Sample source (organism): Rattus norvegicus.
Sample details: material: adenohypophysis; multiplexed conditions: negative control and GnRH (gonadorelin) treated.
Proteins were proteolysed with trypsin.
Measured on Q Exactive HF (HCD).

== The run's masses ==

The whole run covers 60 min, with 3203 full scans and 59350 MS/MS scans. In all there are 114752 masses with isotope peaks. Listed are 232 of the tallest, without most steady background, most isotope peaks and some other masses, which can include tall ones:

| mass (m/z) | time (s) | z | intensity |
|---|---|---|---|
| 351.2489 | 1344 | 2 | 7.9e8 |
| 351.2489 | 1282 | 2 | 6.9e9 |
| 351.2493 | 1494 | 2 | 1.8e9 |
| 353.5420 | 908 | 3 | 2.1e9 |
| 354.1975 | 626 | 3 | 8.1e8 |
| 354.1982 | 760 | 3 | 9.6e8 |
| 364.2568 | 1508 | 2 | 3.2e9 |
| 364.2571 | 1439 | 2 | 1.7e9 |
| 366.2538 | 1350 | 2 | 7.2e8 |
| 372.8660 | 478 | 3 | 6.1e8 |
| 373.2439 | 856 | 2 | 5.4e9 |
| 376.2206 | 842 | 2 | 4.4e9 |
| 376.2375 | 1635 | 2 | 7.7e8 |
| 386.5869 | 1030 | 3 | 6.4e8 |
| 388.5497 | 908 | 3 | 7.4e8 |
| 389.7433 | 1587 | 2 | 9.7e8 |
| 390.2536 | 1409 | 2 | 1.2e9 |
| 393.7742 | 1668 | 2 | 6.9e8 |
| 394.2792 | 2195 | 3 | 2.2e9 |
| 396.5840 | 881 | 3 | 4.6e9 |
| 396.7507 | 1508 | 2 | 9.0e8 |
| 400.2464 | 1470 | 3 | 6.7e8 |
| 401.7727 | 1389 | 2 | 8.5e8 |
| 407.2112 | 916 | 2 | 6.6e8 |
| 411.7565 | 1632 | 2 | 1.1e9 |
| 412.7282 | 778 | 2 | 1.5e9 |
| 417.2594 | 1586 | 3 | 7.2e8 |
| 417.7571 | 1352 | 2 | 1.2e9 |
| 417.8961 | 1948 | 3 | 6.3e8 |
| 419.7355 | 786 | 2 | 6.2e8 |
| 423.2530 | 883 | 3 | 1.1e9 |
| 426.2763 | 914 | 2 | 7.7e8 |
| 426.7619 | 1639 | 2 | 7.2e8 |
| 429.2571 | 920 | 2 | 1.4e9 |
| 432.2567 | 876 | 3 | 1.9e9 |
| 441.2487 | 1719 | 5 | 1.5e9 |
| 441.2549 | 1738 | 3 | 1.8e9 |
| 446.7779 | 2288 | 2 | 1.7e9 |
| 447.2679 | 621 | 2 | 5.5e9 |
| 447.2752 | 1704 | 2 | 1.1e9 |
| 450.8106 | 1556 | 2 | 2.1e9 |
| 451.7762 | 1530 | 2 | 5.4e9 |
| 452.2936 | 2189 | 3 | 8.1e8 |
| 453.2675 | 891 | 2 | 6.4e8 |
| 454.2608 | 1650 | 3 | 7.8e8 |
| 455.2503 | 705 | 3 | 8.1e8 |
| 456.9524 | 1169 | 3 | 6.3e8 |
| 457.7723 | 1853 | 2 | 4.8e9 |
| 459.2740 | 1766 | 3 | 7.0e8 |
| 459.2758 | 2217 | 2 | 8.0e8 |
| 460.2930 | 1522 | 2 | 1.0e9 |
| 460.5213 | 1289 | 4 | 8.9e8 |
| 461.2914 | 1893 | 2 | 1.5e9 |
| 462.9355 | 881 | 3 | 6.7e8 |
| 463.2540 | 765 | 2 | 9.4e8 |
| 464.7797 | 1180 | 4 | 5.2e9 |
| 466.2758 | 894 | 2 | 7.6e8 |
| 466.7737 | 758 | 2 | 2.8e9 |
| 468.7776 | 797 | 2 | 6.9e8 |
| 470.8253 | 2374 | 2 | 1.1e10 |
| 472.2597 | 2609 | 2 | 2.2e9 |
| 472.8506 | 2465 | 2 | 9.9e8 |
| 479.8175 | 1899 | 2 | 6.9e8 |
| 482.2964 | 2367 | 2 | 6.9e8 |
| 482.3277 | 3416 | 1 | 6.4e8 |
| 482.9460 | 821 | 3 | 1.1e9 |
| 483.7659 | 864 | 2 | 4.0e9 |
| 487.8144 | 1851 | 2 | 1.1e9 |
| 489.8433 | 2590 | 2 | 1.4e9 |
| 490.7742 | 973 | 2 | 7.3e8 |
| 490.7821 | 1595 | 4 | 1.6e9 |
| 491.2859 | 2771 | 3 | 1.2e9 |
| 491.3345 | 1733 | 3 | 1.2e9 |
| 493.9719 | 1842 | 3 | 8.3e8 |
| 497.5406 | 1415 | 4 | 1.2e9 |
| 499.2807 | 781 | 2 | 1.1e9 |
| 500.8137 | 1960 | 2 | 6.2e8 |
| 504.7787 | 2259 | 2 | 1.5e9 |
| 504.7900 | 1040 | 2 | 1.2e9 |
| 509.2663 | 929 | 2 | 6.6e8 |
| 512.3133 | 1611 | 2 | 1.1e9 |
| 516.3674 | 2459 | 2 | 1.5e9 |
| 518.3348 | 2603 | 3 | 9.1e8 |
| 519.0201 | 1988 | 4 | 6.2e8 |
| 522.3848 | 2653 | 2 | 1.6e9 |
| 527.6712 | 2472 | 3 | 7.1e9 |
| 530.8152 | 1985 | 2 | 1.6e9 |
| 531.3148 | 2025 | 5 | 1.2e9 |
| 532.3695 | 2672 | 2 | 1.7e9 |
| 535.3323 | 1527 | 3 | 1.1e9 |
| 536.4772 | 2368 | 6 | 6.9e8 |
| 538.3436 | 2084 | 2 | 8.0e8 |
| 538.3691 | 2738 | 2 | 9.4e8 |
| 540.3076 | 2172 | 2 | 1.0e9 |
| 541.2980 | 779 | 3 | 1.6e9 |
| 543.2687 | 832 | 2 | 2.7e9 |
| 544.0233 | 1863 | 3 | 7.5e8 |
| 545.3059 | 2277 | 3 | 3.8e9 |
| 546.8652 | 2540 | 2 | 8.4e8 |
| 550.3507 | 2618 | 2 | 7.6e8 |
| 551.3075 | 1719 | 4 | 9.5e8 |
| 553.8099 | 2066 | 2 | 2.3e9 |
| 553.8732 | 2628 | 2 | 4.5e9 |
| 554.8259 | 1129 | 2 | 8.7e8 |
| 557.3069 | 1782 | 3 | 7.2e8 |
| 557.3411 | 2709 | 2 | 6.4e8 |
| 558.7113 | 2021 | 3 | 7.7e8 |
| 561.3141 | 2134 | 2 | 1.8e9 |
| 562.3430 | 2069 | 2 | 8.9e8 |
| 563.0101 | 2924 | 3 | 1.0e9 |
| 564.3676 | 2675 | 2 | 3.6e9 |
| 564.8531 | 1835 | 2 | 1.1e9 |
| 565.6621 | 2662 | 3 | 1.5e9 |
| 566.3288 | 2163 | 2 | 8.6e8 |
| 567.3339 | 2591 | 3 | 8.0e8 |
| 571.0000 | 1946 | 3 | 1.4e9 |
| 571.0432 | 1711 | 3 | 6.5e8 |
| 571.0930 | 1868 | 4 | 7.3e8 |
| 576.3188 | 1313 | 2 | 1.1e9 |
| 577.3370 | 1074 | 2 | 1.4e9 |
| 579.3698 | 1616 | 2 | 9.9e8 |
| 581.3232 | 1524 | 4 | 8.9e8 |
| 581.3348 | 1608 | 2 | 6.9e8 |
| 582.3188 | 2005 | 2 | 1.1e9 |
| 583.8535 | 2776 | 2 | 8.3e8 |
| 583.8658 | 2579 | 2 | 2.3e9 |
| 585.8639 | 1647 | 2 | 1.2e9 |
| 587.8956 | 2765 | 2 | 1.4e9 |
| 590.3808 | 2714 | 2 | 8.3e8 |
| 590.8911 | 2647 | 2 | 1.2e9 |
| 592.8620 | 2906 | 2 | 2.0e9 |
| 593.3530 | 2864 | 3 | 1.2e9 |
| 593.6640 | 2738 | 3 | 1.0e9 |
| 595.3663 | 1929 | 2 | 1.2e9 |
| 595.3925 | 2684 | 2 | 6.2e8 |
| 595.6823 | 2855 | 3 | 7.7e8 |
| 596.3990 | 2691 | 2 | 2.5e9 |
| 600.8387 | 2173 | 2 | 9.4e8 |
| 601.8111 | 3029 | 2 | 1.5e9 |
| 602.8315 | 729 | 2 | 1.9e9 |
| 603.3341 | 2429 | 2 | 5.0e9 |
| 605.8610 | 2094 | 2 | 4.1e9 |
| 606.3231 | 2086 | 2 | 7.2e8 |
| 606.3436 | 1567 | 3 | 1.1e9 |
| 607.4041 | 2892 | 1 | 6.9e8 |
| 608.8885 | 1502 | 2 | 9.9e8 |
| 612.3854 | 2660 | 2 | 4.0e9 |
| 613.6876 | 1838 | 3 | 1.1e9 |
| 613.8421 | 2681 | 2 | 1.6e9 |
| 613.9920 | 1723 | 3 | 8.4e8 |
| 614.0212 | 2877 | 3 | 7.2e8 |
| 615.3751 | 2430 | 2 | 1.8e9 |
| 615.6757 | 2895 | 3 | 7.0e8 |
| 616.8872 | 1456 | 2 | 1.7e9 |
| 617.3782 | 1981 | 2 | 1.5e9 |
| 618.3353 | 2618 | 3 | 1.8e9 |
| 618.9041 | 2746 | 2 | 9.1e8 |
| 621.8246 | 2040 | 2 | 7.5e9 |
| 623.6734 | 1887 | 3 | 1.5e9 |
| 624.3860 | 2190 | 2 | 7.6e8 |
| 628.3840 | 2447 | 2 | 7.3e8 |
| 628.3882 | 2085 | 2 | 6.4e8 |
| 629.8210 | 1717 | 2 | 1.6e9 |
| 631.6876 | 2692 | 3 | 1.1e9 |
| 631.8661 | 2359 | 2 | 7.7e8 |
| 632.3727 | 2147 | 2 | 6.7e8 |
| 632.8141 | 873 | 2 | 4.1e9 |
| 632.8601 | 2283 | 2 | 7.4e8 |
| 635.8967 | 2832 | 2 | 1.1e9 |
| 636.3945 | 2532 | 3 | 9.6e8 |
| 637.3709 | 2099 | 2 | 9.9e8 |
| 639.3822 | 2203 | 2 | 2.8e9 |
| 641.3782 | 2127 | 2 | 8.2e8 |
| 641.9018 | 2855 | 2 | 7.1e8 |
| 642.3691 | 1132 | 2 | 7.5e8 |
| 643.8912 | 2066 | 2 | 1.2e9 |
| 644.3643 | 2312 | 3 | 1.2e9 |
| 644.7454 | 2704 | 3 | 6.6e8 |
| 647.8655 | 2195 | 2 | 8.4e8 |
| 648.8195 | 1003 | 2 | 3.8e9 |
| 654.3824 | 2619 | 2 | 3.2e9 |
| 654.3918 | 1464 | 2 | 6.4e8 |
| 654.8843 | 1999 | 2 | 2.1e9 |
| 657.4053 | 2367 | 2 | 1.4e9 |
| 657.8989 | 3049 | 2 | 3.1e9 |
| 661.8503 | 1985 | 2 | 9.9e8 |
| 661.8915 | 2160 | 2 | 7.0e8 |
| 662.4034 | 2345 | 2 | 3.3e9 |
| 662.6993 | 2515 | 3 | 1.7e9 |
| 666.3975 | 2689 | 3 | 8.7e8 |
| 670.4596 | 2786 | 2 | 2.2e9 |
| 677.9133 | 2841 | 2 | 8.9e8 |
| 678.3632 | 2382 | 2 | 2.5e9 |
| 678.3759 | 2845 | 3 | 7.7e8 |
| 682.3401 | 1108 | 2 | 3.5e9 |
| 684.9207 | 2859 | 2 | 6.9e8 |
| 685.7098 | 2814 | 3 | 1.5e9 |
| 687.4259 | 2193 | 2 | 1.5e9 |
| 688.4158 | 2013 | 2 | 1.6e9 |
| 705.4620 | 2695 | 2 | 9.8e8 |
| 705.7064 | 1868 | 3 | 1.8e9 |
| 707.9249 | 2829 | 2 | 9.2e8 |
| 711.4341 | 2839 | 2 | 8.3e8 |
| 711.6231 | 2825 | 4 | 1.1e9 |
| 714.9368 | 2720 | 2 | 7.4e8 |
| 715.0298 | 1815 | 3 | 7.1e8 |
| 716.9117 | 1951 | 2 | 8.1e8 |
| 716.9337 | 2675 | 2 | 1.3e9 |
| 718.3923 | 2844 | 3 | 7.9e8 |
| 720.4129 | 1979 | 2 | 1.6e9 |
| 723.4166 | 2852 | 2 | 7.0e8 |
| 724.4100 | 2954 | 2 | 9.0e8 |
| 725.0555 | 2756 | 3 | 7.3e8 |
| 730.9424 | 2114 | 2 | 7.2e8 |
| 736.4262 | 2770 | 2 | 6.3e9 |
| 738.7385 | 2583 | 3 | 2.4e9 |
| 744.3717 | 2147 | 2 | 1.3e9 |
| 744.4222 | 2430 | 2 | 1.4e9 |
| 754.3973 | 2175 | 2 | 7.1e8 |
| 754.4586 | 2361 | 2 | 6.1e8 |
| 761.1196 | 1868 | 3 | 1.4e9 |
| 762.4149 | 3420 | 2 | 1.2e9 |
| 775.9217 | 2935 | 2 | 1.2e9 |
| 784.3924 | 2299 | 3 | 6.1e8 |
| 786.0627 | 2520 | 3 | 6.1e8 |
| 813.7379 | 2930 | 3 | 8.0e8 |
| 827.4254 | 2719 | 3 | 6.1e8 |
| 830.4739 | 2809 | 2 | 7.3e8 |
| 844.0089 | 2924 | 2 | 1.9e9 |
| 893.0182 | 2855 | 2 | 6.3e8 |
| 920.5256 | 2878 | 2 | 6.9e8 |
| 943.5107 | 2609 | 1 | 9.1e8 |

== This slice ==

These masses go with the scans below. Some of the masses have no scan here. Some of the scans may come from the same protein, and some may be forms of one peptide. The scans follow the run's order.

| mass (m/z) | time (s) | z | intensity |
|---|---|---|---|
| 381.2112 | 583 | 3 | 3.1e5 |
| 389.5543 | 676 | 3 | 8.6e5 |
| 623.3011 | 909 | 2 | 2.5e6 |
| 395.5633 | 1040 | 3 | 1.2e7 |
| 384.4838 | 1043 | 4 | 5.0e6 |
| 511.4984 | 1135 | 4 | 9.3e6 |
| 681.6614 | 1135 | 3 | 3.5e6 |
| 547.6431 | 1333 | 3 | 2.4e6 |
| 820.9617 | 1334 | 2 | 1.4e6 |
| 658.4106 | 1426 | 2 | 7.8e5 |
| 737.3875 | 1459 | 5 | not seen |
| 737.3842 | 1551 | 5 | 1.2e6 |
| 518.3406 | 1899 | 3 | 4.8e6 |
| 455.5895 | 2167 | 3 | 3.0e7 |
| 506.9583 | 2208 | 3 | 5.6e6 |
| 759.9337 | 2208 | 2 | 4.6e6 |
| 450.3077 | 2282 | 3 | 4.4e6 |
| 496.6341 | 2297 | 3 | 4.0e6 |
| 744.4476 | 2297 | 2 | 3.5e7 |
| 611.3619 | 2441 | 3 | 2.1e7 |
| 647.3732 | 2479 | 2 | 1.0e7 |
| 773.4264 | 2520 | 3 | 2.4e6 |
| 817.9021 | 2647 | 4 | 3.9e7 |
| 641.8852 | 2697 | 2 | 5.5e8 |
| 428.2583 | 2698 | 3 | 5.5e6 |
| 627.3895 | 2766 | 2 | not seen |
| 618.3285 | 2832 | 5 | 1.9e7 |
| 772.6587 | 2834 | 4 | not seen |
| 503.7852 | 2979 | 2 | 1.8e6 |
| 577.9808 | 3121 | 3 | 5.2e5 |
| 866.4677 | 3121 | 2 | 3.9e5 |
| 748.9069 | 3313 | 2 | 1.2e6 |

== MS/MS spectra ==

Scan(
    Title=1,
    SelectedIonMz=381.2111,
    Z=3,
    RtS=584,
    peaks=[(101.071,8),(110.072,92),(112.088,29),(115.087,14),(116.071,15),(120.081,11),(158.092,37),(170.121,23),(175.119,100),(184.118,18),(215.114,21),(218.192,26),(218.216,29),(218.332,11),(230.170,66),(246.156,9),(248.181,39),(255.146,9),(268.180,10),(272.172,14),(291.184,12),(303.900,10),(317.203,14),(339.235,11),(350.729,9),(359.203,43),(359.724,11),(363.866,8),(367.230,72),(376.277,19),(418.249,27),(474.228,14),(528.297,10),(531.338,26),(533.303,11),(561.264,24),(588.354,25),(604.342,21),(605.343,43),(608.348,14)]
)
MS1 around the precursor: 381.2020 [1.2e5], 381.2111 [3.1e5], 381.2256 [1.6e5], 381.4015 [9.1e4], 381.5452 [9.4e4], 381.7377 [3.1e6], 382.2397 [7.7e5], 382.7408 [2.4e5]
Assigned peaks:
- 175.119: y1 +R
- 272.172: y2 +P
- 359.203: y3 +S
- 474.228: y4 +N(deam)
- 561.264: y5 +S
- 367.230: b1 +(tmt)-H
- 184.118: b1^2+
- 291.184: b3^2+ +LT
- 158.092: y1-17
- 255.146: y2-17
- 339.235: a1
- 110.072: imm H
- 112.088: imm R-17
- 230.170: whole tag
Peptide call: (tmt)-HLTSN(deam)SPR (high)

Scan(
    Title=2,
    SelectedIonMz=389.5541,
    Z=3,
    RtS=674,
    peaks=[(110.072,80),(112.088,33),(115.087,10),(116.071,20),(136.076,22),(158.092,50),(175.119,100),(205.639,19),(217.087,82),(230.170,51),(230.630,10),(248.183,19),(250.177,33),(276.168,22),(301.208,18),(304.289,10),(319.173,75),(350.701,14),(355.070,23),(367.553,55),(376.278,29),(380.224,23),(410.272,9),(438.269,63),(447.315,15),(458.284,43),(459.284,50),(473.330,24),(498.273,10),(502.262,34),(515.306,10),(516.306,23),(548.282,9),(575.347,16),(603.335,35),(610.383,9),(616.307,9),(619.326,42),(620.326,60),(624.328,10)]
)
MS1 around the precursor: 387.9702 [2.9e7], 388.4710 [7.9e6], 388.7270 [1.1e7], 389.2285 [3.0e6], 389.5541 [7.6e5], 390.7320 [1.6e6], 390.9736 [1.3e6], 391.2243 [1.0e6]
Assigned peaks:
- 175.119: y1 +R
- 276.168: y2 +T
- 502.262: y4 +PE
- 616.307: y5 +N
- 301.208: b1 +(tmt)-A
- 438.269: b2 +H
- 158.092: y1-17
- 410.272: a2
- 110.072: imm H
- 112.088: imm R-17
- 230.170: whole tag
Peptide call: (tmt)-AHLNPETR (high)

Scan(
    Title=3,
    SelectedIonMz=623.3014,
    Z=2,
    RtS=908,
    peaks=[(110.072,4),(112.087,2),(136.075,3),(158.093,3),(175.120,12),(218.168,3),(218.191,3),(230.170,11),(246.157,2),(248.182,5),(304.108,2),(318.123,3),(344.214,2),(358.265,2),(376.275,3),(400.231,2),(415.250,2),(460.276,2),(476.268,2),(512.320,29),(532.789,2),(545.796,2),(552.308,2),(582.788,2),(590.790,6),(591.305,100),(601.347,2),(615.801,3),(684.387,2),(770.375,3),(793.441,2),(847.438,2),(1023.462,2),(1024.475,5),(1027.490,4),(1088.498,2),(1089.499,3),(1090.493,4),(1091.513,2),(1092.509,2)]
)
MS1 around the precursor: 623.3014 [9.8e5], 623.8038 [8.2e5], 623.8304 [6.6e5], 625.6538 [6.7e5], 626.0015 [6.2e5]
Assigned peaks:
- 175.120: y1 +R
- 344.214: b1 +(tmt)-N
- 415.250: b2 +A
- 601.347: b4 +VS
- 158.093: y1-17
- 318.123: y2-17
- 684.387: b5-64
- 112.087: imm R-17
- 136.075: imm Y
- 230.170: whole tag
Peptide call: (tmt)-NAVSM(ox)YC(cam)R (fairly high)

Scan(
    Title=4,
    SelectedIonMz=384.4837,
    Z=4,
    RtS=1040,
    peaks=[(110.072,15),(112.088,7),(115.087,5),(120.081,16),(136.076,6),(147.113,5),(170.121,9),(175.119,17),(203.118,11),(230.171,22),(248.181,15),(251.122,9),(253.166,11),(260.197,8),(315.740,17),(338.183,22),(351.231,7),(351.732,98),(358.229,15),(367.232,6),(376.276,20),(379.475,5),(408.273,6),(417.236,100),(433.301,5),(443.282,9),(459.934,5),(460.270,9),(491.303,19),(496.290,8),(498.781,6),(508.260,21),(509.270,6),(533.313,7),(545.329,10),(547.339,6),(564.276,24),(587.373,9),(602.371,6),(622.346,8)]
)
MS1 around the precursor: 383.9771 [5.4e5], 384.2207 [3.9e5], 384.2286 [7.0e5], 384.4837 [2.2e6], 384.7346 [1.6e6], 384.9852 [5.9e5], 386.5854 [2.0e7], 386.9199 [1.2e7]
Assigned peaks:
- 175.119: y1 +R
- 338.183: y2 +Y
- 564.276: y4 +PE
- 417.236: y6^2+ +IR
- 351.732: b2^2+ +(tmt)-K(tmt)D
- 408.273: b3^2+ +I
- 496.290: IRPE internal
- 112.088: imm R-17
- 136.076: imm Y
- 230.171: whole tag
Peptide call: (tmt)-K(tmt)DIRPEYR (medium)

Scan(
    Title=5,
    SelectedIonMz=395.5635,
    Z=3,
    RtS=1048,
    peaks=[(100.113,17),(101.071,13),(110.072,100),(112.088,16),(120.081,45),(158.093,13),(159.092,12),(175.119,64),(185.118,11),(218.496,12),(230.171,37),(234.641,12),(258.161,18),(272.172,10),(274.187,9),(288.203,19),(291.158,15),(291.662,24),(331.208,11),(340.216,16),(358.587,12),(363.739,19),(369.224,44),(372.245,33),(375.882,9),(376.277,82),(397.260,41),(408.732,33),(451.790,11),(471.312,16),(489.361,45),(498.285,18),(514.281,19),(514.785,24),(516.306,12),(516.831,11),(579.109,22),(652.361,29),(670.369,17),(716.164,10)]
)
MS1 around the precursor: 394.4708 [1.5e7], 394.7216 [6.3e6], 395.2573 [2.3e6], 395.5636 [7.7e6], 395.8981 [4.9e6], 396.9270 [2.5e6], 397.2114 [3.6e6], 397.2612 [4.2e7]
Assigned peaks:
- 175.119: y1 +R
- 272.172: y2 +P
- 369.224: y3 +P
- 185.118: y3^2+
- 670.369: y6 +PGF
- 258.161: b2^2+ +(tmt)-ER
- 408.732: b5^2+ +PGF
- 158.093: y1-17
- 498.285: b2-17
- 652.361: b4-17
- 112.088: imm R-17
- 120.081: imm F
- 230.171: whole tag
Peptide call: (tmt)-ERPGFPPR (high)

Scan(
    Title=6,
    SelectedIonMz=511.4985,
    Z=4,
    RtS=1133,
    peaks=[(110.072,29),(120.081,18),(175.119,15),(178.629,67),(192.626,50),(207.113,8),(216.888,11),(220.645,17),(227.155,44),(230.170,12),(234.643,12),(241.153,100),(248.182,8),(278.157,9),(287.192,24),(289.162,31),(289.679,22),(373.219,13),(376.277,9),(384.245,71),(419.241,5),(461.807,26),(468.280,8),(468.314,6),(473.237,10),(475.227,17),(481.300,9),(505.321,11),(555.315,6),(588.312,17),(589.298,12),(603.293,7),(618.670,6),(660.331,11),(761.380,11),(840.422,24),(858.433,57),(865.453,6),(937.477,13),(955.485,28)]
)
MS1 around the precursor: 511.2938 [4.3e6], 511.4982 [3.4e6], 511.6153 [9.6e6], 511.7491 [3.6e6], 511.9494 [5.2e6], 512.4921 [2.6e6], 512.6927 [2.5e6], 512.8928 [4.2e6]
Assigned peaks:
- 175.119: y1 +R
- 289.162: y2 +N
- 475.227: y4 +AD
- 588.312: y5 +L
- 468.280: b2 +(tmt)-TH
- 234.643: b2^2+
- 555.315: b3 +S
- 278.157: b3^2+
- 473.237: b6^2+ +FEN
- 110.072: imm H
- 120.081: imm F
- 230.170: whole tag
Peptide call: (tmt)-THSFENVNC(cam)HLADNR (high)
Probably co-isolated: (tmt)-GPPPPPTASEPTR (3+), giving y3 373.219, b2 384.245, b3 481.300, y5 589.298, y6 660.331, y7 761.380, y8 858.433, y9 955.485

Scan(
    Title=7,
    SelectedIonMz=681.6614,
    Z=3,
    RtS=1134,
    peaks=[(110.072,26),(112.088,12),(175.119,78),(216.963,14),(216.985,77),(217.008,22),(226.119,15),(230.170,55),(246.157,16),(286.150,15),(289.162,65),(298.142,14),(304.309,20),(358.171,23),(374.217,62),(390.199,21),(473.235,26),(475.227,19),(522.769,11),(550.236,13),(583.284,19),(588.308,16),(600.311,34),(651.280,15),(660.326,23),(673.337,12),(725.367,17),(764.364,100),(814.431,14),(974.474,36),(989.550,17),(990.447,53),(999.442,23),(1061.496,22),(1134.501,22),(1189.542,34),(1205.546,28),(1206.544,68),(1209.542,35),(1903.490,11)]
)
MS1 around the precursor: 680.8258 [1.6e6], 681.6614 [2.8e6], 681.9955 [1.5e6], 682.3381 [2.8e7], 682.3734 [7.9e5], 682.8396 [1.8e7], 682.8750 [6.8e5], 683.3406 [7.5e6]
Same neutral mass as scan 6, in a different charge state and at about the same time. Recurring here: that scan's b6^2+, y1, y2, y4 and y5.
Assigned peaks:
- 175.119: y1 +R
- 289.162: y2 +N
- 475.227: y4 +AD
- 588.308: y5 +L
- 725.367: y6 +H
- 999.442: y8 +NC(cam)
- 473.235: b6^2+
- 522.769: b7^2+ +V
- 110.072: imm H
- 112.088: imm R-17
- 230.170: whole tag
Peptide call: (tmt)-THSFENVNC(cam)HLADNR (high)
Probably co-isolated: (tmt)-C(cam)C(cam)TLPEAQR (2+), giving y3 374.217, y5 600.311, b3 651.280, b4 764.364, y8 974.474, b7 1061.496

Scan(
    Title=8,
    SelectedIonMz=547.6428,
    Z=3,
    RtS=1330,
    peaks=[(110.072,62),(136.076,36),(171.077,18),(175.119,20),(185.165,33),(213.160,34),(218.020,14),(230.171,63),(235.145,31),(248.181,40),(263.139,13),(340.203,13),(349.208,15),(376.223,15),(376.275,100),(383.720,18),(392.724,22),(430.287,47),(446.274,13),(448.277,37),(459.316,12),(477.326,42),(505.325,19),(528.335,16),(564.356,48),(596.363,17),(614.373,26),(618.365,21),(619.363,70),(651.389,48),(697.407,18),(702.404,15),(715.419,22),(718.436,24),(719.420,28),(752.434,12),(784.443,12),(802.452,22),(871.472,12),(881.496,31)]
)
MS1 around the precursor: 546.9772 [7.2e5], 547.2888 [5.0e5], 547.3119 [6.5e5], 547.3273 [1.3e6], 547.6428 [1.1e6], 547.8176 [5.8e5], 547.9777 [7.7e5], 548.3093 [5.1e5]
Assigned peaks:
- 376.275: y1 +K(tmt)
- 477.326: y2 +T
- 564.356: y3 +S
- 651.389: y4 +S
- 752.434: y5 +T
- 430.287: b2 +(tmt)-SL
- 614.373: b4 +PS
- 715.419: b5 +T
- 802.452: b6 +S
- 459.316: y2-18
- 596.363: b4-18
- 697.407: b5-18
- 784.443: b6-18
- 871.472: b7-18
- 230.171: whole tag
Peptide call: (tmt)-SLPSTSSTSSTK(tmt) (high)

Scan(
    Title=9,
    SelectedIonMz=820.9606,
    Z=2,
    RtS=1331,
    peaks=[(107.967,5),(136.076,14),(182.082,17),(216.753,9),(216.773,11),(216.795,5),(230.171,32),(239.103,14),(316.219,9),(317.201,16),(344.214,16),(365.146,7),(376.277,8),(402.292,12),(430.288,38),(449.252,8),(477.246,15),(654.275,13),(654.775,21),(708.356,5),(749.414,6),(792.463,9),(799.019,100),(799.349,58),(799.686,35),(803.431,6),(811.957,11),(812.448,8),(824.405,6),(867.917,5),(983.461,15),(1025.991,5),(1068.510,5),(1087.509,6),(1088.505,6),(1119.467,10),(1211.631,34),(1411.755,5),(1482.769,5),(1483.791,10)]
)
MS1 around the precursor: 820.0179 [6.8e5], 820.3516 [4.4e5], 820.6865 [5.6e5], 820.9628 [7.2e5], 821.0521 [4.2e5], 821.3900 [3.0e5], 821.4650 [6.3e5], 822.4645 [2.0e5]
Assigned peaks:
- 376.277: y1 +K(tmt)
- 1211.631: y10
- 317.201: b1 +(tmt)-S
- 430.288: b2 +L
- 402.292: a2
- 811.957: p-18^2+
- 812.448: p-17^2+
- 230.171: whole tag
Peptide call: (tmt)-SLPSTSSTSSTK(tmt) (fairly high)

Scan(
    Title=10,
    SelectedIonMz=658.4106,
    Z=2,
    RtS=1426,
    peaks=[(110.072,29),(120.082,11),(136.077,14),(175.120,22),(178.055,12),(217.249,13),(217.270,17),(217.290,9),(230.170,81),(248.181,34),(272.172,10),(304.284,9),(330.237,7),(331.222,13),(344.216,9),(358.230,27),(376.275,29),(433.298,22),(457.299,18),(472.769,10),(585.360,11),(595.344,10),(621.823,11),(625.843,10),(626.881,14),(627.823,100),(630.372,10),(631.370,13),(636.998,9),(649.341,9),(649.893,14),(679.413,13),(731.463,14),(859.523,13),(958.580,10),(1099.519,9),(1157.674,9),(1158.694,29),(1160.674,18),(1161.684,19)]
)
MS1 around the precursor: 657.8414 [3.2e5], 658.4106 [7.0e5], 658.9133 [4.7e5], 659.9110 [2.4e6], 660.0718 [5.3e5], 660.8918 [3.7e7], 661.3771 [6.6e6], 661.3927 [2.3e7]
Assigned peaks:
- 376.275: y1 +K(tmt)
- 433.298: y2 +G
- 731.463: y5 +GLQ
- 859.523: y6 +Q
- 958.580: y7 +V
- 358.230: b1 +(tmt)-Q
- 457.299: b2 +V
- 585.360: b3 +Q
- 330.237: a1
- 649.893: p-17^2+
- 230.170: whole tag
Peptide call: (tmt)-QVQGLQGK(tmt) (high)

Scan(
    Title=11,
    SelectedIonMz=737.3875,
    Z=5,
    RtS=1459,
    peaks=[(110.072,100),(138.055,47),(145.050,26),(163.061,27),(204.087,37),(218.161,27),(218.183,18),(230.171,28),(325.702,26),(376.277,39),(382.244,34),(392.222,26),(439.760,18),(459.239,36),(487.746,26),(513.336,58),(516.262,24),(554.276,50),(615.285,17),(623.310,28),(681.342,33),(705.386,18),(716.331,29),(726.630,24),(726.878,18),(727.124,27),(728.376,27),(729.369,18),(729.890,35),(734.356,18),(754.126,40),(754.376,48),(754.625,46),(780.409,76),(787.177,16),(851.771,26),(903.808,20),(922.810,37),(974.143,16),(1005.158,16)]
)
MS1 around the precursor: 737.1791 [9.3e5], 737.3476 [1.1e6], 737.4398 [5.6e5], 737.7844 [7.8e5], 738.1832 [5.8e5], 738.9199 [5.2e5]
Assigned peaks:
- 376.277: y1 +K(tmt)
- 513.336: y2 +H
- 325.702: y3^2+ +H
- 382.244: y4^2+ +I
- 439.760: y5^2+ +D
- 681.342: b4
- 780.409: b5 +V
- 459.239: b6^2+ +H
- 487.746: b7^2+ +G
- 516.262: b8^2+ +G
- 623.310: b10^2+ +VD
- 110.072: imm H
- 230.171: whole tag
Peptide call: (tmt)-NSSYVHGGVDASGK(tmt)PQEAVYGQNDIHHK(tmt) selected as M+1 (fairly high)

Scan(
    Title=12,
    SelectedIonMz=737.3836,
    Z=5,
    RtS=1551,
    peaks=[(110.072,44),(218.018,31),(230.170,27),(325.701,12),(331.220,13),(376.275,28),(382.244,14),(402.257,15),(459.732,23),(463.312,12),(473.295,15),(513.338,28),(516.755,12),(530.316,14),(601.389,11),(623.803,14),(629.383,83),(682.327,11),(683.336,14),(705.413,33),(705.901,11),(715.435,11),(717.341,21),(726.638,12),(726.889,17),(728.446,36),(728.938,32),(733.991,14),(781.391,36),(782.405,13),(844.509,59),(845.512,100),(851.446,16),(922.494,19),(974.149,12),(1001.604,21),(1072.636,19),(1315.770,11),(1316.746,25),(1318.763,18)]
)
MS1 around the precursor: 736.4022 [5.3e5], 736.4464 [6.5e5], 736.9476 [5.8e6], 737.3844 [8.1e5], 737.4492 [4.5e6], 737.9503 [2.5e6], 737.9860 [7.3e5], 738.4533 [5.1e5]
Assigned peaks:
- 376.275: y1 +K(tmt)
- 513.338: y2 +H
- 325.701: y3^2+ +H
- 382.244: y4^2+ +I
- 851.446: y19^3+
- 922.494: y22^3+ +GGV
- 682.327: b4
- 781.391: b5 +V
- 459.732: b6^2+ +H
- 516.755: b8^2+ +GG
- 623.803: b10^2+ +VD
- 974.149: b24^3+
- 733.991: p-17^5+
- 110.072: imm H
- 230.170: whole tag
Peptide call: (tmt)-N(deam)SSYVHGGVDASGK(tmt)PQEAVYGQNDIHHK(tmt) (fairly high)

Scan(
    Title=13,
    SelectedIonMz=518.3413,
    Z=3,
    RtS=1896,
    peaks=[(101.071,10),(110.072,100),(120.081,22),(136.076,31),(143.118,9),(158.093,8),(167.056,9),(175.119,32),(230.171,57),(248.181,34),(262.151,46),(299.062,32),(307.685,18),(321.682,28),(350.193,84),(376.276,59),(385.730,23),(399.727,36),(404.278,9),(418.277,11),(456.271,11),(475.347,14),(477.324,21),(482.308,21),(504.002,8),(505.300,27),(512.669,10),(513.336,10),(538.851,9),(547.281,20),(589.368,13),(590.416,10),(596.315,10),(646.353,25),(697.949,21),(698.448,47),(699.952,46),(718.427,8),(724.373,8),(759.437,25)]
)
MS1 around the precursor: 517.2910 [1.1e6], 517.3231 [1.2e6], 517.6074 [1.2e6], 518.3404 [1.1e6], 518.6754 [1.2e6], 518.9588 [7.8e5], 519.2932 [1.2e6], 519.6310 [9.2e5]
Assigned peaks:
- 376.276: y1 +K(tmt)
- 477.324: y2 +T
- 590.416: y3 +L
- 418.277: b3^2+ +(tmt)-K(tmt)TF
- 482.308: b4^2+ +Q
- 538.851: b5^2+ +L
- 589.368: b6^2+ +T
- 512.669: p-17^3+
- 101.071: imm Q
- 120.081: imm F
- 230.171: whole tag
Peptide call: (tmt)-K(tmt)TFQLTK(tmt) (low) or (tmt)-K(tmt)TFQITK(tmt) (low)
These differ only by I and L, which have the same mass.

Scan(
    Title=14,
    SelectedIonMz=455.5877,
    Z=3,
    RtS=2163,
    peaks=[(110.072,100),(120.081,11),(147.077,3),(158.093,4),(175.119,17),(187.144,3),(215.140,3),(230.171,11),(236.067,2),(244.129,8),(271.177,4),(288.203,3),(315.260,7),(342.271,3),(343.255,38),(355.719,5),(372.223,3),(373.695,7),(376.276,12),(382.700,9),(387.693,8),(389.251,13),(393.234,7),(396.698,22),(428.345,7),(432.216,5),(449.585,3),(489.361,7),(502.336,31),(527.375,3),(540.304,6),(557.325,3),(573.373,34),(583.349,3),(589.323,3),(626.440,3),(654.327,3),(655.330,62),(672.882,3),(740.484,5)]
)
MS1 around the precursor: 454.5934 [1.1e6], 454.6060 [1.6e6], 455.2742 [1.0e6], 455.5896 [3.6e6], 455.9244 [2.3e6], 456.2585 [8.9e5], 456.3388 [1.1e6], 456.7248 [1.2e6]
Assigned peaks:
- 175.119: y1 +R
- 288.203: y2 +L
- 389.251: y3 +T
- 502.336: y4 +L
- 573.373: y5 +A
- 355.719: y6^2+ +H
- 393.234: b1 +(tmt)-Y
- 540.304: b2 +F
- 655.330: b3 +D
- 396.698: b4^2+ +H
- 432.216: b5^2+ +A
- 158.093: y1-17
- 271.177: y2-17
- 372.223: y3-17
- 387.693: b4-18^2+
- 449.585: p-18^3+
- 187.144: LT-28 internal
- 215.140: LT internal
- 110.072: imm H
- 120.081: imm F
- 230.171: whole tag
Peptide call: (tmt)-YFDHALTLR (fairly high)

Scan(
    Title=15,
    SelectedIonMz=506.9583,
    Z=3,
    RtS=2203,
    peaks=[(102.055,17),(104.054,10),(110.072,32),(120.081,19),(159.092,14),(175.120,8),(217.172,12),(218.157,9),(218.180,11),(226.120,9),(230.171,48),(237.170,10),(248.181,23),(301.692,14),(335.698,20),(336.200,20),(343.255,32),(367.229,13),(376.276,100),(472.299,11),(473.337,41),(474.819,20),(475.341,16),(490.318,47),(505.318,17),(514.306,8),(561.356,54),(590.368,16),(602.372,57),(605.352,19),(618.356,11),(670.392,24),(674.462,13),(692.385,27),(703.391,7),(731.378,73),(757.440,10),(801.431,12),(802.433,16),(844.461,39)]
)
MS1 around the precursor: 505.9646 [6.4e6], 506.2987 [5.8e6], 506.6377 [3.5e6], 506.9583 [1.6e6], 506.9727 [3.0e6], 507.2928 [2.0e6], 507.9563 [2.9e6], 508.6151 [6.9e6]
Assigned peaks:
- 376.276: y1 +K(tmt)
- 473.337: y2 +P
- 237.170: y2^2+
- 602.372: y3 +E
- 301.692: y3^2+
- 343.255: b1 +(tmt)-L
- 490.318: b2 +F
- 605.352: b3 +D
- 692.385: b4 +S
- 102.055: imm E
- 120.081: imm F
- 230.171: whole tag
Peptide call: (tmt)-LFDSPQEPK(tmt) (high)

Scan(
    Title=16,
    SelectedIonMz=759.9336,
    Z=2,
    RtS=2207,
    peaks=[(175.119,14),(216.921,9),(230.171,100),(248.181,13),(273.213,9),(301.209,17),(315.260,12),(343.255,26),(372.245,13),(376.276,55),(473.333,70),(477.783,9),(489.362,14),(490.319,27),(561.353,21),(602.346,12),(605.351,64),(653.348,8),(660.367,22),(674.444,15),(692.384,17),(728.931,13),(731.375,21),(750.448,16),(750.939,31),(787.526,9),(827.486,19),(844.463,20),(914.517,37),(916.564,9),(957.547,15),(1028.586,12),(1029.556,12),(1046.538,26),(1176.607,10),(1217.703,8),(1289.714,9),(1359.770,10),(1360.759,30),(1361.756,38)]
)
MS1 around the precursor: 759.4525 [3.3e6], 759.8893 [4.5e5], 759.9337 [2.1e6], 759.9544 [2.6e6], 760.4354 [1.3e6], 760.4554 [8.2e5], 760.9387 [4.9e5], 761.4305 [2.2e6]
Same neutral mass as scan 15, in a different charge state and at about the same time. Shared peaks include scan 15's b1, b2, b3, b4, y1 and y2.
Assigned peaks:
- 376.276: y1 +K(tmt)
- 473.333: y2 +P
- 827.486: y5 +PQE
- 914.517: y6 +S
- 1176.607: y8 +FD
- 343.255: b1 +(tmt)-L
- 490.319: b2 +F
- 605.351: b3 +D
- 692.384: b4 +S
- 1046.538: b7 +PQE
- 315.260: a1
- 230.171: whole tag
Peptide call: (tmt)-LFDSPQEPK(tmt) (high)
Probably co-isolated: (tmt)-AATEELLANK(tmt) (2+), giving b2 372.245, y3 561.353, y4 674.444, b5 731.375, y5 787.526, b6 844.463, y6 916.564, b7 957.547, b8 1028.586, y9 1217.703

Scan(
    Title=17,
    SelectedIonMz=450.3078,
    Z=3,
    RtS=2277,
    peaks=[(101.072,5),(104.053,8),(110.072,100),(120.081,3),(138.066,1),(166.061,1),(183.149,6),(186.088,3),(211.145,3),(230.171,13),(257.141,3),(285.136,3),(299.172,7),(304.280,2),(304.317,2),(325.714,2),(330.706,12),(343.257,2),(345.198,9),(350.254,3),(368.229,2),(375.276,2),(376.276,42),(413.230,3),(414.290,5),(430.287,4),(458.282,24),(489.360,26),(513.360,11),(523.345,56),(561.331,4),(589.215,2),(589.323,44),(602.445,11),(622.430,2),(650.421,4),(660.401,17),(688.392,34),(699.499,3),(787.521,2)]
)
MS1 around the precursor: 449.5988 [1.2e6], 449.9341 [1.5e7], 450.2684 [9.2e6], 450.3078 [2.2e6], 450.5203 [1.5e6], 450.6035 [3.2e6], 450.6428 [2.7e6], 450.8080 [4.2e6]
Assigned peaks:
- 376.276: y1 +K(tmt)
- 489.360: y2 +L
- 602.445: y3 +L
- 699.499: y4 +P
- 350.254: y4^2+
- 343.257: b1 +(tmt)-L
- 414.290: b2 +A
- 513.360: b3 +V
- 650.421: b4 +H
- 325.714: b4^2+
- 622.430: a4
- 183.149: PL-28 internal
- 211.145: PL internal
- 110.072: imm H
- 230.171: whole tag
Peptide call: (tmt)-LAVHPLLK(tmt) (high)

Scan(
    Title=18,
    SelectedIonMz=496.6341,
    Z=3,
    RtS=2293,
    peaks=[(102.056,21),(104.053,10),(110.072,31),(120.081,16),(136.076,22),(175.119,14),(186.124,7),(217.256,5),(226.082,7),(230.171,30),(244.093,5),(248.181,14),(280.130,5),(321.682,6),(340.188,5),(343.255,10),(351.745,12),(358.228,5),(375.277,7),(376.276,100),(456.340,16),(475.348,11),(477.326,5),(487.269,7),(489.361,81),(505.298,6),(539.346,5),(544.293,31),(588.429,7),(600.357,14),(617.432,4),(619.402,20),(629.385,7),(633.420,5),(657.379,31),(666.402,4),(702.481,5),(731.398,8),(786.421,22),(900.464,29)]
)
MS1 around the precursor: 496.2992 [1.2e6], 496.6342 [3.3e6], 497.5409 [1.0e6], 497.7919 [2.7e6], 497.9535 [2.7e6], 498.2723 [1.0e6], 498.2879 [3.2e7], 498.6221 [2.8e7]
Assigned peaks:
- 376.276: y1 +K(tmt)
- 489.361: y2 +L
- 588.429: y3 +V
- 358.228: b1 +(tmt)-Q
- 487.269: b2 +E
- 544.293: b3 +G
- 657.379: b4 +L
- 786.421: b5 +E
- 900.464: b6 +N
- 629.385: a4
- 226.082: EN-18 internal
- 244.093: EN internal
- 102.056: imm E
- 230.171: whole tag
Peptide call: (tmt)-QEGLENVLK(tmt) (high)

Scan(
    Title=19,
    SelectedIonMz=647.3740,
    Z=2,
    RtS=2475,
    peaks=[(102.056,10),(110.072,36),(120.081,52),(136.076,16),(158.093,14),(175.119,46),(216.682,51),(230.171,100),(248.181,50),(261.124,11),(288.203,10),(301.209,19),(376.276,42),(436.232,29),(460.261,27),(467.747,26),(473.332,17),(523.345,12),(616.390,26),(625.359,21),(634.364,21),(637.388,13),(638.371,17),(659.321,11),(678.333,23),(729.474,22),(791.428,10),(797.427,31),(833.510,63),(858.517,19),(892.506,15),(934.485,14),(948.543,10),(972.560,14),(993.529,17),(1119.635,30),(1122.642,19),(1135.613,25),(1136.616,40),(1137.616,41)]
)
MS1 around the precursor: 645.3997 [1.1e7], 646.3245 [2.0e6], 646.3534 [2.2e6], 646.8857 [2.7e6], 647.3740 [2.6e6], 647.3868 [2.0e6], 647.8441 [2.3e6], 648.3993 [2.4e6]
Assigned peaks:
- 175.119: y1 +R
- 436.232: y4 +GGF
- 791.428: y7 +LLE
- 892.506: y8 +T
- 993.529: y9 +T
- 301.209: b1 +(tmt)-A
- 616.390: b4 +TTL
- 729.474: b5 +L
- 858.517: b6 +E
- 972.560: b8 +GG
- 1119.635: b9 +F
- 158.093: y1-17
- 638.371: p-18^2+
- 102.056: imm E
- 120.081: imm F
- 230.171: whole tag
Peptide call: (tmt)-ATTLLEGGFR (high)

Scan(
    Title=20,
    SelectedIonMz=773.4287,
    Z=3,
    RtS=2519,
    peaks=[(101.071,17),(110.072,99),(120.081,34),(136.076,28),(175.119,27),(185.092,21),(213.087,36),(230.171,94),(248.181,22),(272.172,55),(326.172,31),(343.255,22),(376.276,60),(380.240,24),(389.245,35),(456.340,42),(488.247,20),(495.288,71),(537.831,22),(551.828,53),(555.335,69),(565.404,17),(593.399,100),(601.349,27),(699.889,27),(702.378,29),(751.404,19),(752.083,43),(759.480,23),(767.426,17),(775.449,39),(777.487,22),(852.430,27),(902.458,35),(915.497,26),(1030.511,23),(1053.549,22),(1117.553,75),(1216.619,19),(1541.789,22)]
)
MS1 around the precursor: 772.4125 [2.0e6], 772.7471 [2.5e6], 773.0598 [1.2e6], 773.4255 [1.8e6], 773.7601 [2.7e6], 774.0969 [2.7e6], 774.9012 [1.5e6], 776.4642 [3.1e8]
Assigned peaks:
- 175.119: y1 +R
- 272.172: y2 +P
- 488.247: y4 +SE
- 702.378: y6 +TL
- 902.458: y8 +EA
- 1030.511: y9 +Q
- 1117.553: y10 +S
- 1216.619: y11 +V
- 1541.789: y14 +PDL
- 343.255: b1 +(tmt)-L
- 456.340: b2 +L
- 593.399: b3 +H
- 777.487: b5 +PS
- 389.245: b5^2+
- 495.288: b7^2+ +PD
- 551.828: b8^2+ +L
- 759.480: b5-18
- 380.240: b5-18^2+
- 565.404: a3
- 767.426: p-18^3+
- 185.092: PS internal
- 213.087: PD internal
- 326.172: PDL internal
- 101.071: imm Q
- 110.072: imm H
- 230.171: whole tag
Peptide call: (tmt)-LLHPSPDLVSQEATLSEPR (high)

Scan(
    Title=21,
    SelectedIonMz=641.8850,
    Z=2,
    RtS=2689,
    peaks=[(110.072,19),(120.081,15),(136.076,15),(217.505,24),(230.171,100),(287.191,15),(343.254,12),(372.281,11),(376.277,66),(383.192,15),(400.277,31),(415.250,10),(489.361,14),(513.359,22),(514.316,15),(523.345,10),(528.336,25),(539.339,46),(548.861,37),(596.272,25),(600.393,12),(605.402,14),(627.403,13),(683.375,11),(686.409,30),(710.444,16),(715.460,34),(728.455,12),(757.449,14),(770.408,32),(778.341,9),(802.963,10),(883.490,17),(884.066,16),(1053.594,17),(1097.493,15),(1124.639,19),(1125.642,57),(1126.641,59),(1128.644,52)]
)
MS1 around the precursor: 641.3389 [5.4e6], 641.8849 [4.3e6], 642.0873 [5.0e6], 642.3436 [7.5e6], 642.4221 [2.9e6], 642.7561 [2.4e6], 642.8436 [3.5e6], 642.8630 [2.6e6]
Assigned peaks:
- 376.277: y1 +K(tmt)
- 523.345: y2 +F
- 683.375: y3 +C(cam)
- 343.254: b1 +(tmt)-I
- 600.393: b4 +SGL
- 120.081: imm F
- 230.171: whole tag
Peptide call: (tmt)-ISGLC(cam)FK(tmt) (fairly high)

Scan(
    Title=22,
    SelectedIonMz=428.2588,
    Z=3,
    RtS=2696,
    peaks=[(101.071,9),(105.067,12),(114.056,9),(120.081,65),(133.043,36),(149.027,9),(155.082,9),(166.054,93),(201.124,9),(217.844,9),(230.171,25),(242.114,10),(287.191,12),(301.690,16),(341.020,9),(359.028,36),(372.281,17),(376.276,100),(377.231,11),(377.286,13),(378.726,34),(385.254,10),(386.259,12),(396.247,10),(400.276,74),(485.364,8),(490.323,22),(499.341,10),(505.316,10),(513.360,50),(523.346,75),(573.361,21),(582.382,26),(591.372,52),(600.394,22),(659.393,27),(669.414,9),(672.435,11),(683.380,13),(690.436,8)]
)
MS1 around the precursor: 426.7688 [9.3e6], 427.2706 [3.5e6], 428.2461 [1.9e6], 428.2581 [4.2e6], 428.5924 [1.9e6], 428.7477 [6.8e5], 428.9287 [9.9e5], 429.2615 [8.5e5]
Same neutral mass as scan 21, in a different charge state and at about the same time. Shared peaks include that scan's b4, y1, y2 and y3.
Assigned peaks:
- 376.276: y1 +K(tmt)
- 523.346: y2 +F
- 683.380: y3 +C(cam)
- 600.394: b4
- 582.382: b4-18
- 120.081: imm F
- 133.043: imm C(cam)
- 230.171: whole tag
Peptide call: (tmt)-ISGLC(cam)FK(tmt) (fairly high)

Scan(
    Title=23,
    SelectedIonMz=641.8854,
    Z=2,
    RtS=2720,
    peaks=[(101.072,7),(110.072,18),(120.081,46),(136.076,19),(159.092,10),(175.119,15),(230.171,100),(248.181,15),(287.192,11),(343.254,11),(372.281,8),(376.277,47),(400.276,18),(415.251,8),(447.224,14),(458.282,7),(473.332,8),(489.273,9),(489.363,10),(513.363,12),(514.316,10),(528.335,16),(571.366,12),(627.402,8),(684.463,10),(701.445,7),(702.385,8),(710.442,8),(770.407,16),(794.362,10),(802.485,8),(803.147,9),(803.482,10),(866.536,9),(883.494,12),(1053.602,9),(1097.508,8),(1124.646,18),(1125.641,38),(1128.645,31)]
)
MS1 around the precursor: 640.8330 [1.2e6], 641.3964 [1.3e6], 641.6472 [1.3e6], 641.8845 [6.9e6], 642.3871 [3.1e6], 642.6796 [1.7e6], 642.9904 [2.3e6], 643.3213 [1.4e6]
Assigned peaks:
- 376.277: y1 +K(tmt)
- 343.254: b1 +(tmt)-I
- 120.081: imm F
- 230.171: whole tag
Peptide call: (tmt)-ISGLC(cam)FK(tmt) (low)

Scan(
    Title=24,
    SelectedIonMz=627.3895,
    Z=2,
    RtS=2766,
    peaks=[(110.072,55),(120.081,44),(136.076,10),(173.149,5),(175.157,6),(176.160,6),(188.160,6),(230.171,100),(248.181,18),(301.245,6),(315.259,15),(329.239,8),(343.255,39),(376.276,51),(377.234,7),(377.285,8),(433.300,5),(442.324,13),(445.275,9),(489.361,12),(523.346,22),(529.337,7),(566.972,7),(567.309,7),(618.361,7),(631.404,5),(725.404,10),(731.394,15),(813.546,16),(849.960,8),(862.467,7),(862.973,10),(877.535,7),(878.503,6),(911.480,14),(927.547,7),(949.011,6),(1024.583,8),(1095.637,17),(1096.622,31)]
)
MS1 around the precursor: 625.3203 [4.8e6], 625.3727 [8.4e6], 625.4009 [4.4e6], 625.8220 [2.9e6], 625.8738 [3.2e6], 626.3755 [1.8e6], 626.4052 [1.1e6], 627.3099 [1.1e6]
Assigned peaks:
- 376.276: y1 +K(tmt)
- 489.361: y2 +L
- 877.535: y6
- 377.234: b1 +(tmt)-F
- 878.503: b6
- 120.081: imm F
- 230.171: whole tag
Peptide call: (tmt)-FMASVLK(tmt) (fairly high)

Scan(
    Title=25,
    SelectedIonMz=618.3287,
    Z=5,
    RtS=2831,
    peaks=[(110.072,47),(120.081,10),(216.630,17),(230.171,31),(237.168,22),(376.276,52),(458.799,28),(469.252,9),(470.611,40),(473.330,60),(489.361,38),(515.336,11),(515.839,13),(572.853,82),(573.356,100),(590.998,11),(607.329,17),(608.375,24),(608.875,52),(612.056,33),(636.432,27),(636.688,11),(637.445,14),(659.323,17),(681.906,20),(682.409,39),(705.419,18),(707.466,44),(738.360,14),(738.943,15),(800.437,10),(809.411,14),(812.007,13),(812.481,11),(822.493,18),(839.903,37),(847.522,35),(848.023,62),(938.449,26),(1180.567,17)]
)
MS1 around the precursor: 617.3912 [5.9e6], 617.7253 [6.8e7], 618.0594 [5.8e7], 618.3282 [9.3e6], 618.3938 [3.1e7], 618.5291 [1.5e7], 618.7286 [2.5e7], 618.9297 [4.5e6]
Assigned peaks:
- 376.276: y1 +K(tmt)
- 473.330: y2 +P
- 237.168: y2^2+
- 705.419: y8^2+
- 470.611: y8^3+
- 590.998: y11^3+ +FVD
- 636.688: y12^3+ +H
- 607.329: b3 +(tmt)-EFT
- 809.411: b5 +MA
- 938.449: b6 +E
- 1180.567: b8 +IE
- 659.323: b9^2+ +H
- 839.903: b12^2+ +FVD
- 800.437: PTEK(tmt)D internal
- 110.072: imm H
- 120.081: imm F
- 230.171: whole tag
Peptide call: (tmt)-EFTMAEIEHFVDPTEK(tmt)DHPK(tmt) (fairly high)

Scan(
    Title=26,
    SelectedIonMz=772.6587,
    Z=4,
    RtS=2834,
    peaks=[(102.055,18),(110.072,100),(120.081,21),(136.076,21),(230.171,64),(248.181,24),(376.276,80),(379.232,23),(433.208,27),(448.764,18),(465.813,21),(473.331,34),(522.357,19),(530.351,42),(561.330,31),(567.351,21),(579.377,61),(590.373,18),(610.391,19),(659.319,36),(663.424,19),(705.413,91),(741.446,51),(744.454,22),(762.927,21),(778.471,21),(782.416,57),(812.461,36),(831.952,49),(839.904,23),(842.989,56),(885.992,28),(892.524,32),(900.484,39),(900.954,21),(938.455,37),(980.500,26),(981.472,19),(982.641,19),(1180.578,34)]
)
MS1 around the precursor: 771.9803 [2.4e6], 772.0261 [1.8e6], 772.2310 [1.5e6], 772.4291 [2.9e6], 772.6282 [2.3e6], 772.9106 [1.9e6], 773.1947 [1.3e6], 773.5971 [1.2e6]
Same neutral mass as scan 25, at another charge and at about the same time. The peaks in common include scan 25's b6, b8, b9^2+, b12^2+, y1, y2 and y8^2+.
Assigned peaks:
- 376.276: y1 +K(tmt)
- 473.331: y2 +P
- 610.391: y3 +H
- 705.413: y8^2+
- 762.927: y9^2+ +D
- 812.461: y10^2+ +V
- 885.992: y11^2+ +F
- 938.455: b6
- 1180.578: b8 +IE
- 659.319: b9^2+ +H
- 839.904: b12^2+ +FVD
- 102.055: imm E
- 110.072: imm H
- 120.081: imm F
- 230.171: whole tag
Peptide call: (tmt)-EFTMAEIEHFVDPTEK(tmt)DHPK(tmt) (fairly high)

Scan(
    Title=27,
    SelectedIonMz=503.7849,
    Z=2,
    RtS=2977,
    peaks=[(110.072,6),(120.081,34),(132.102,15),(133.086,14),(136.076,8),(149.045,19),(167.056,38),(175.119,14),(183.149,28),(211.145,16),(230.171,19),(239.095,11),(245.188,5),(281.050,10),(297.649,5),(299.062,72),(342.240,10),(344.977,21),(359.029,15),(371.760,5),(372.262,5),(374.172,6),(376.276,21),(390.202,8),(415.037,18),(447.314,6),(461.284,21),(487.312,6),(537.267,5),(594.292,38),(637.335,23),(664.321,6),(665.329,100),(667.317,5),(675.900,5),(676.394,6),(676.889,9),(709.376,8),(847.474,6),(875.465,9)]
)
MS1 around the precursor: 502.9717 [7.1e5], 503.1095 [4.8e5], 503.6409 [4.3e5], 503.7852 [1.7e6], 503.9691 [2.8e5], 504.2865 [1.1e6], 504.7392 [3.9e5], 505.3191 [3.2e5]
Assigned peaks:
- 132.102: y1 +I
- 245.188: y2 +L
- 342.240: y3 +P
- 390.202: b1 +(tmt)-C(cam)
- 537.267: b2 +F
- 594.292: b3 +G
- 665.329: b4 +A
- 875.465: b6 +PL
- 637.335: a4
- 847.474: a6
- 120.081: imm F
- 230.171: whole tag
Peptide call: (tmt)-C(cam)FGAPLI (high)

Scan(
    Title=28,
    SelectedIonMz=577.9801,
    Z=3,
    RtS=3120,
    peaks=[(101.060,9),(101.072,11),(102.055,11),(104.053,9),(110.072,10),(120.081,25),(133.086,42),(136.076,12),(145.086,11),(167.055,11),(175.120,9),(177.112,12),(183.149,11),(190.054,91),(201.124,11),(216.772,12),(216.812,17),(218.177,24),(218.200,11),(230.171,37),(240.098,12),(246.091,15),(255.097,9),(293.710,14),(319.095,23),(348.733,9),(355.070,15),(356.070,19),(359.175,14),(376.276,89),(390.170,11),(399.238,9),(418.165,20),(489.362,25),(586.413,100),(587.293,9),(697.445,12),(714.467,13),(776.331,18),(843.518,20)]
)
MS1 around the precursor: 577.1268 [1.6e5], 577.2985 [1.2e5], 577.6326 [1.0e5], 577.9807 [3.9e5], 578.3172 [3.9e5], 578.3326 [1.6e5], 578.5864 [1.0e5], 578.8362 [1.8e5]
Assigned peaks:
- 376.276: y1 +K(tmt)
- 489.362: y2 +I
- 586.413: y3 +P
- 293.710: y3^2+
- 714.467: y4 +Q
- 843.518: y5 +E
- 190.054: b1 +(ac)-M(ox)
- 319.095: b2 +E
- 418.165: b3 +V
- 776.331: b6 +MNL
- 697.445: y4-17
- 255.097: b2-64
- 390.170: a3
- 246.091: MN internal
- 359.175: MNL internal
- 101.072: imm Q
- 102.055: imm E
- 104.053: imm M
- 230.171: whole tag
Peptide call: (ac)-M(ox)EVMNLIEQPIK(tmt) (high)

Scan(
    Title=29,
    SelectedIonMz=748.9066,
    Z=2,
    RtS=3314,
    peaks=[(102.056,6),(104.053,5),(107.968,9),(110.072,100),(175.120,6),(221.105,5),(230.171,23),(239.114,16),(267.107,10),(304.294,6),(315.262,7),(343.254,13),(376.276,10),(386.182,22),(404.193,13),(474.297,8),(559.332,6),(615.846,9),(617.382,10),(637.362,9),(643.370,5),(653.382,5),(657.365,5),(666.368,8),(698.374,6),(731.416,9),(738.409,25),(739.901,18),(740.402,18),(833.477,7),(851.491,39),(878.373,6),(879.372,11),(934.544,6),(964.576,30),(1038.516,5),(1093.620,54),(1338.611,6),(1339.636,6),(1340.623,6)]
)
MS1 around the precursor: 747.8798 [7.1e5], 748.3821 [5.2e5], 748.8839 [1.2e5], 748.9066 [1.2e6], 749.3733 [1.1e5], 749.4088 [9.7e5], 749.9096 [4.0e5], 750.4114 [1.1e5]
Assigned peaks:
- 404.193: y3 +HTF
- 343.254: b1 +(tmt)-I
- 474.297: b2 +M
- 637.362: b3 +Y
- 738.409: b4 +T
- 851.491: b5 +I
- 964.576: b6 +L
- 1093.620: b7 +E
- 615.846: b8^2+ +H
- 666.368: b9^2+ +T
- 386.182: y3-18
- 833.477: b5-18
- 657.365: b9-18^2+
- 315.262: a1
- 739.901: p-18^2+
- 740.402: p-17^2+
- 221.105: HT-18 internal
- 239.114: HT internal
- 102.056: imm E
- 104.053: imm M
- 110.072: imm H
- 230.171: whole tag
Peptide call: (tmt)-IMYTILEHTF (high)

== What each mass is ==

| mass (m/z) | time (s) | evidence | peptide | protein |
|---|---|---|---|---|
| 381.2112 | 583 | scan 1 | (tmt)-HLTSN(deam)SPR | Jup |
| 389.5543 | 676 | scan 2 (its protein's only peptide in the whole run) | (tmt)-AHLNPETR | Nusap1 (rests on one peptide) |
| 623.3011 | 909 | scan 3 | (tmt)-NAVSM(ox)YC(cam)R | Fam91a1 |
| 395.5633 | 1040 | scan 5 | (tmt)-ERPGFPPR | G3bp2 |
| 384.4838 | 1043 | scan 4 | (tmt)-K(tmt)DIRPEYR (uncertain) | Nfia, if the peptide is right |
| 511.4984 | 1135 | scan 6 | (tmt)-THSFENVNC(cam)HLADNR | Dennd4c |
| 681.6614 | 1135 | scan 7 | (tmt)-THSFENVNC(cam)HLADNR | Dennd4c |
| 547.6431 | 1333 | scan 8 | (tmt)-SLPSTSSTSSTK(tmt) | Nfia |
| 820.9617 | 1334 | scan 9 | (tmt)-SLPSTSSTSSTK(tmt) | Nfia |
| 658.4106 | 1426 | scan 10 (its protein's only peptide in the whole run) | (tmt)-QVQGLQGK(tmt) | Herc2 (rests on one peptide) |
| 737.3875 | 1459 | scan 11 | (tmt)-NSSYVHGGVDASGK(tmt)PQEAVYGQNDIHHK(tmt) selected as M+1 | G3bp2 |
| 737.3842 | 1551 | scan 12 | (tmt)-N(deam)SSYVHGGVDASGK(tmt)PQEAVYGQNDIHHK(tmt) | G3bp2 |
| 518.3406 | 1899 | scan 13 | (tmt)-K(tmt)TFQLTK(tmt) (I or L uncertain) | Gars1 |
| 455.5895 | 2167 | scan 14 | (tmt)-YFDHALTLR | Fam91a1 |
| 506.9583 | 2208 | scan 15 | (tmt)-LFDSPQEPK(tmt) | Dennd4c |
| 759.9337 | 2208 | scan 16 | (tmt)-LFDSPQEPK(tmt) | Dennd4c |
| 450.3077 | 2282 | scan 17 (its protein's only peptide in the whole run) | (tmt)-LAVHPLLK(tmt) | Srfbp1 (rests on one peptide) |
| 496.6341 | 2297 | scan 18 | (tmt)-QEGLENVLK(tmt) | Jup |
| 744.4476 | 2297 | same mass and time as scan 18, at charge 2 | (tmt)-QEGLENVLK(tmt) | Jup |
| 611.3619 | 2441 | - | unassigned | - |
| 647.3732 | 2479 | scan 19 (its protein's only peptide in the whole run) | (tmt)-ATTLLEGGFR | Rnf220 (rests on one peptide) |
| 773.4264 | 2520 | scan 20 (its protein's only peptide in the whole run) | (tmt)-LLHPSPDLVSQEATLSEPR | Cmip (rests on one peptide) |
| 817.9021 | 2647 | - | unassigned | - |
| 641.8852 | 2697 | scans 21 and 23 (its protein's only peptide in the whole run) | (tmt)-ISGLC(cam)FK(tmt) | Otogl (rests on one peptide) |
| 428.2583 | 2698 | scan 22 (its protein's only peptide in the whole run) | (tmt)-ISGLC(cam)FK(tmt) | Otogl (rests on one peptide) |
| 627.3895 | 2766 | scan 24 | (tmt)-FMASVLK(tmt) | Dennd4c |
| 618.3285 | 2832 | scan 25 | (tmt)-EFTMAEIEHFVDPTEK(tmt)DHPK(tmt) | Gars1 |
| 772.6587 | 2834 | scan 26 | (tmt)-EFTMAEIEHFVDPTEK(tmt)DHPK(tmt) | Gars1 |
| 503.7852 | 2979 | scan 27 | (tmt)-C(cam)FGAPLI | Dennd4c |
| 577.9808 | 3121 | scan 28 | (ac)-M(ox)EVMNLIEQPIK(tmt) | Jup |
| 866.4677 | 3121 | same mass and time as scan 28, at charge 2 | (ac)-M(ox)EVMNLIEQPIK(tmt) | Jup |
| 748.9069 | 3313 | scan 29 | (tmt)-IMYTILEHTF | Gars1 |

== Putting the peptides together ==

- Scans 1, 18 and 28: 3 peptides of Junction plakoglobin (Jup, Q6P0K8). These scans cover residues 1-12, 360-367 and 386-394 of its 745 residues.
- Scans 3 and 14: 2 peptides of Fam91a1 protein (Fam91a1, B2RYP3). These scans cover residues 284-291 and 438-446 of its 838 residues.
- Scans 5, 11 and 12: 2 peptides of G3BP stress granule assembly factor 2 (G3bp2, A0ABK0L449). These scans cover residues 54-81 and 315-322 of its 499 residues.
- Scans 6, 7, 15, 16, 24 and 27: 4 peptides of DENN domain containing 4C (Dennd4c, A0ABK0L1E9). These scans cover residues 569-575, 718-726, 1145-1159 and 1945-1951 of its 1951 residues.
- Scans 13, 25, 26 and 29: 3 peptides of Glycine--tRNA ligase (Gars1, Q5I0G4). These scans cover residues 334-353, 536-542 and 573-582 of its 728 residues.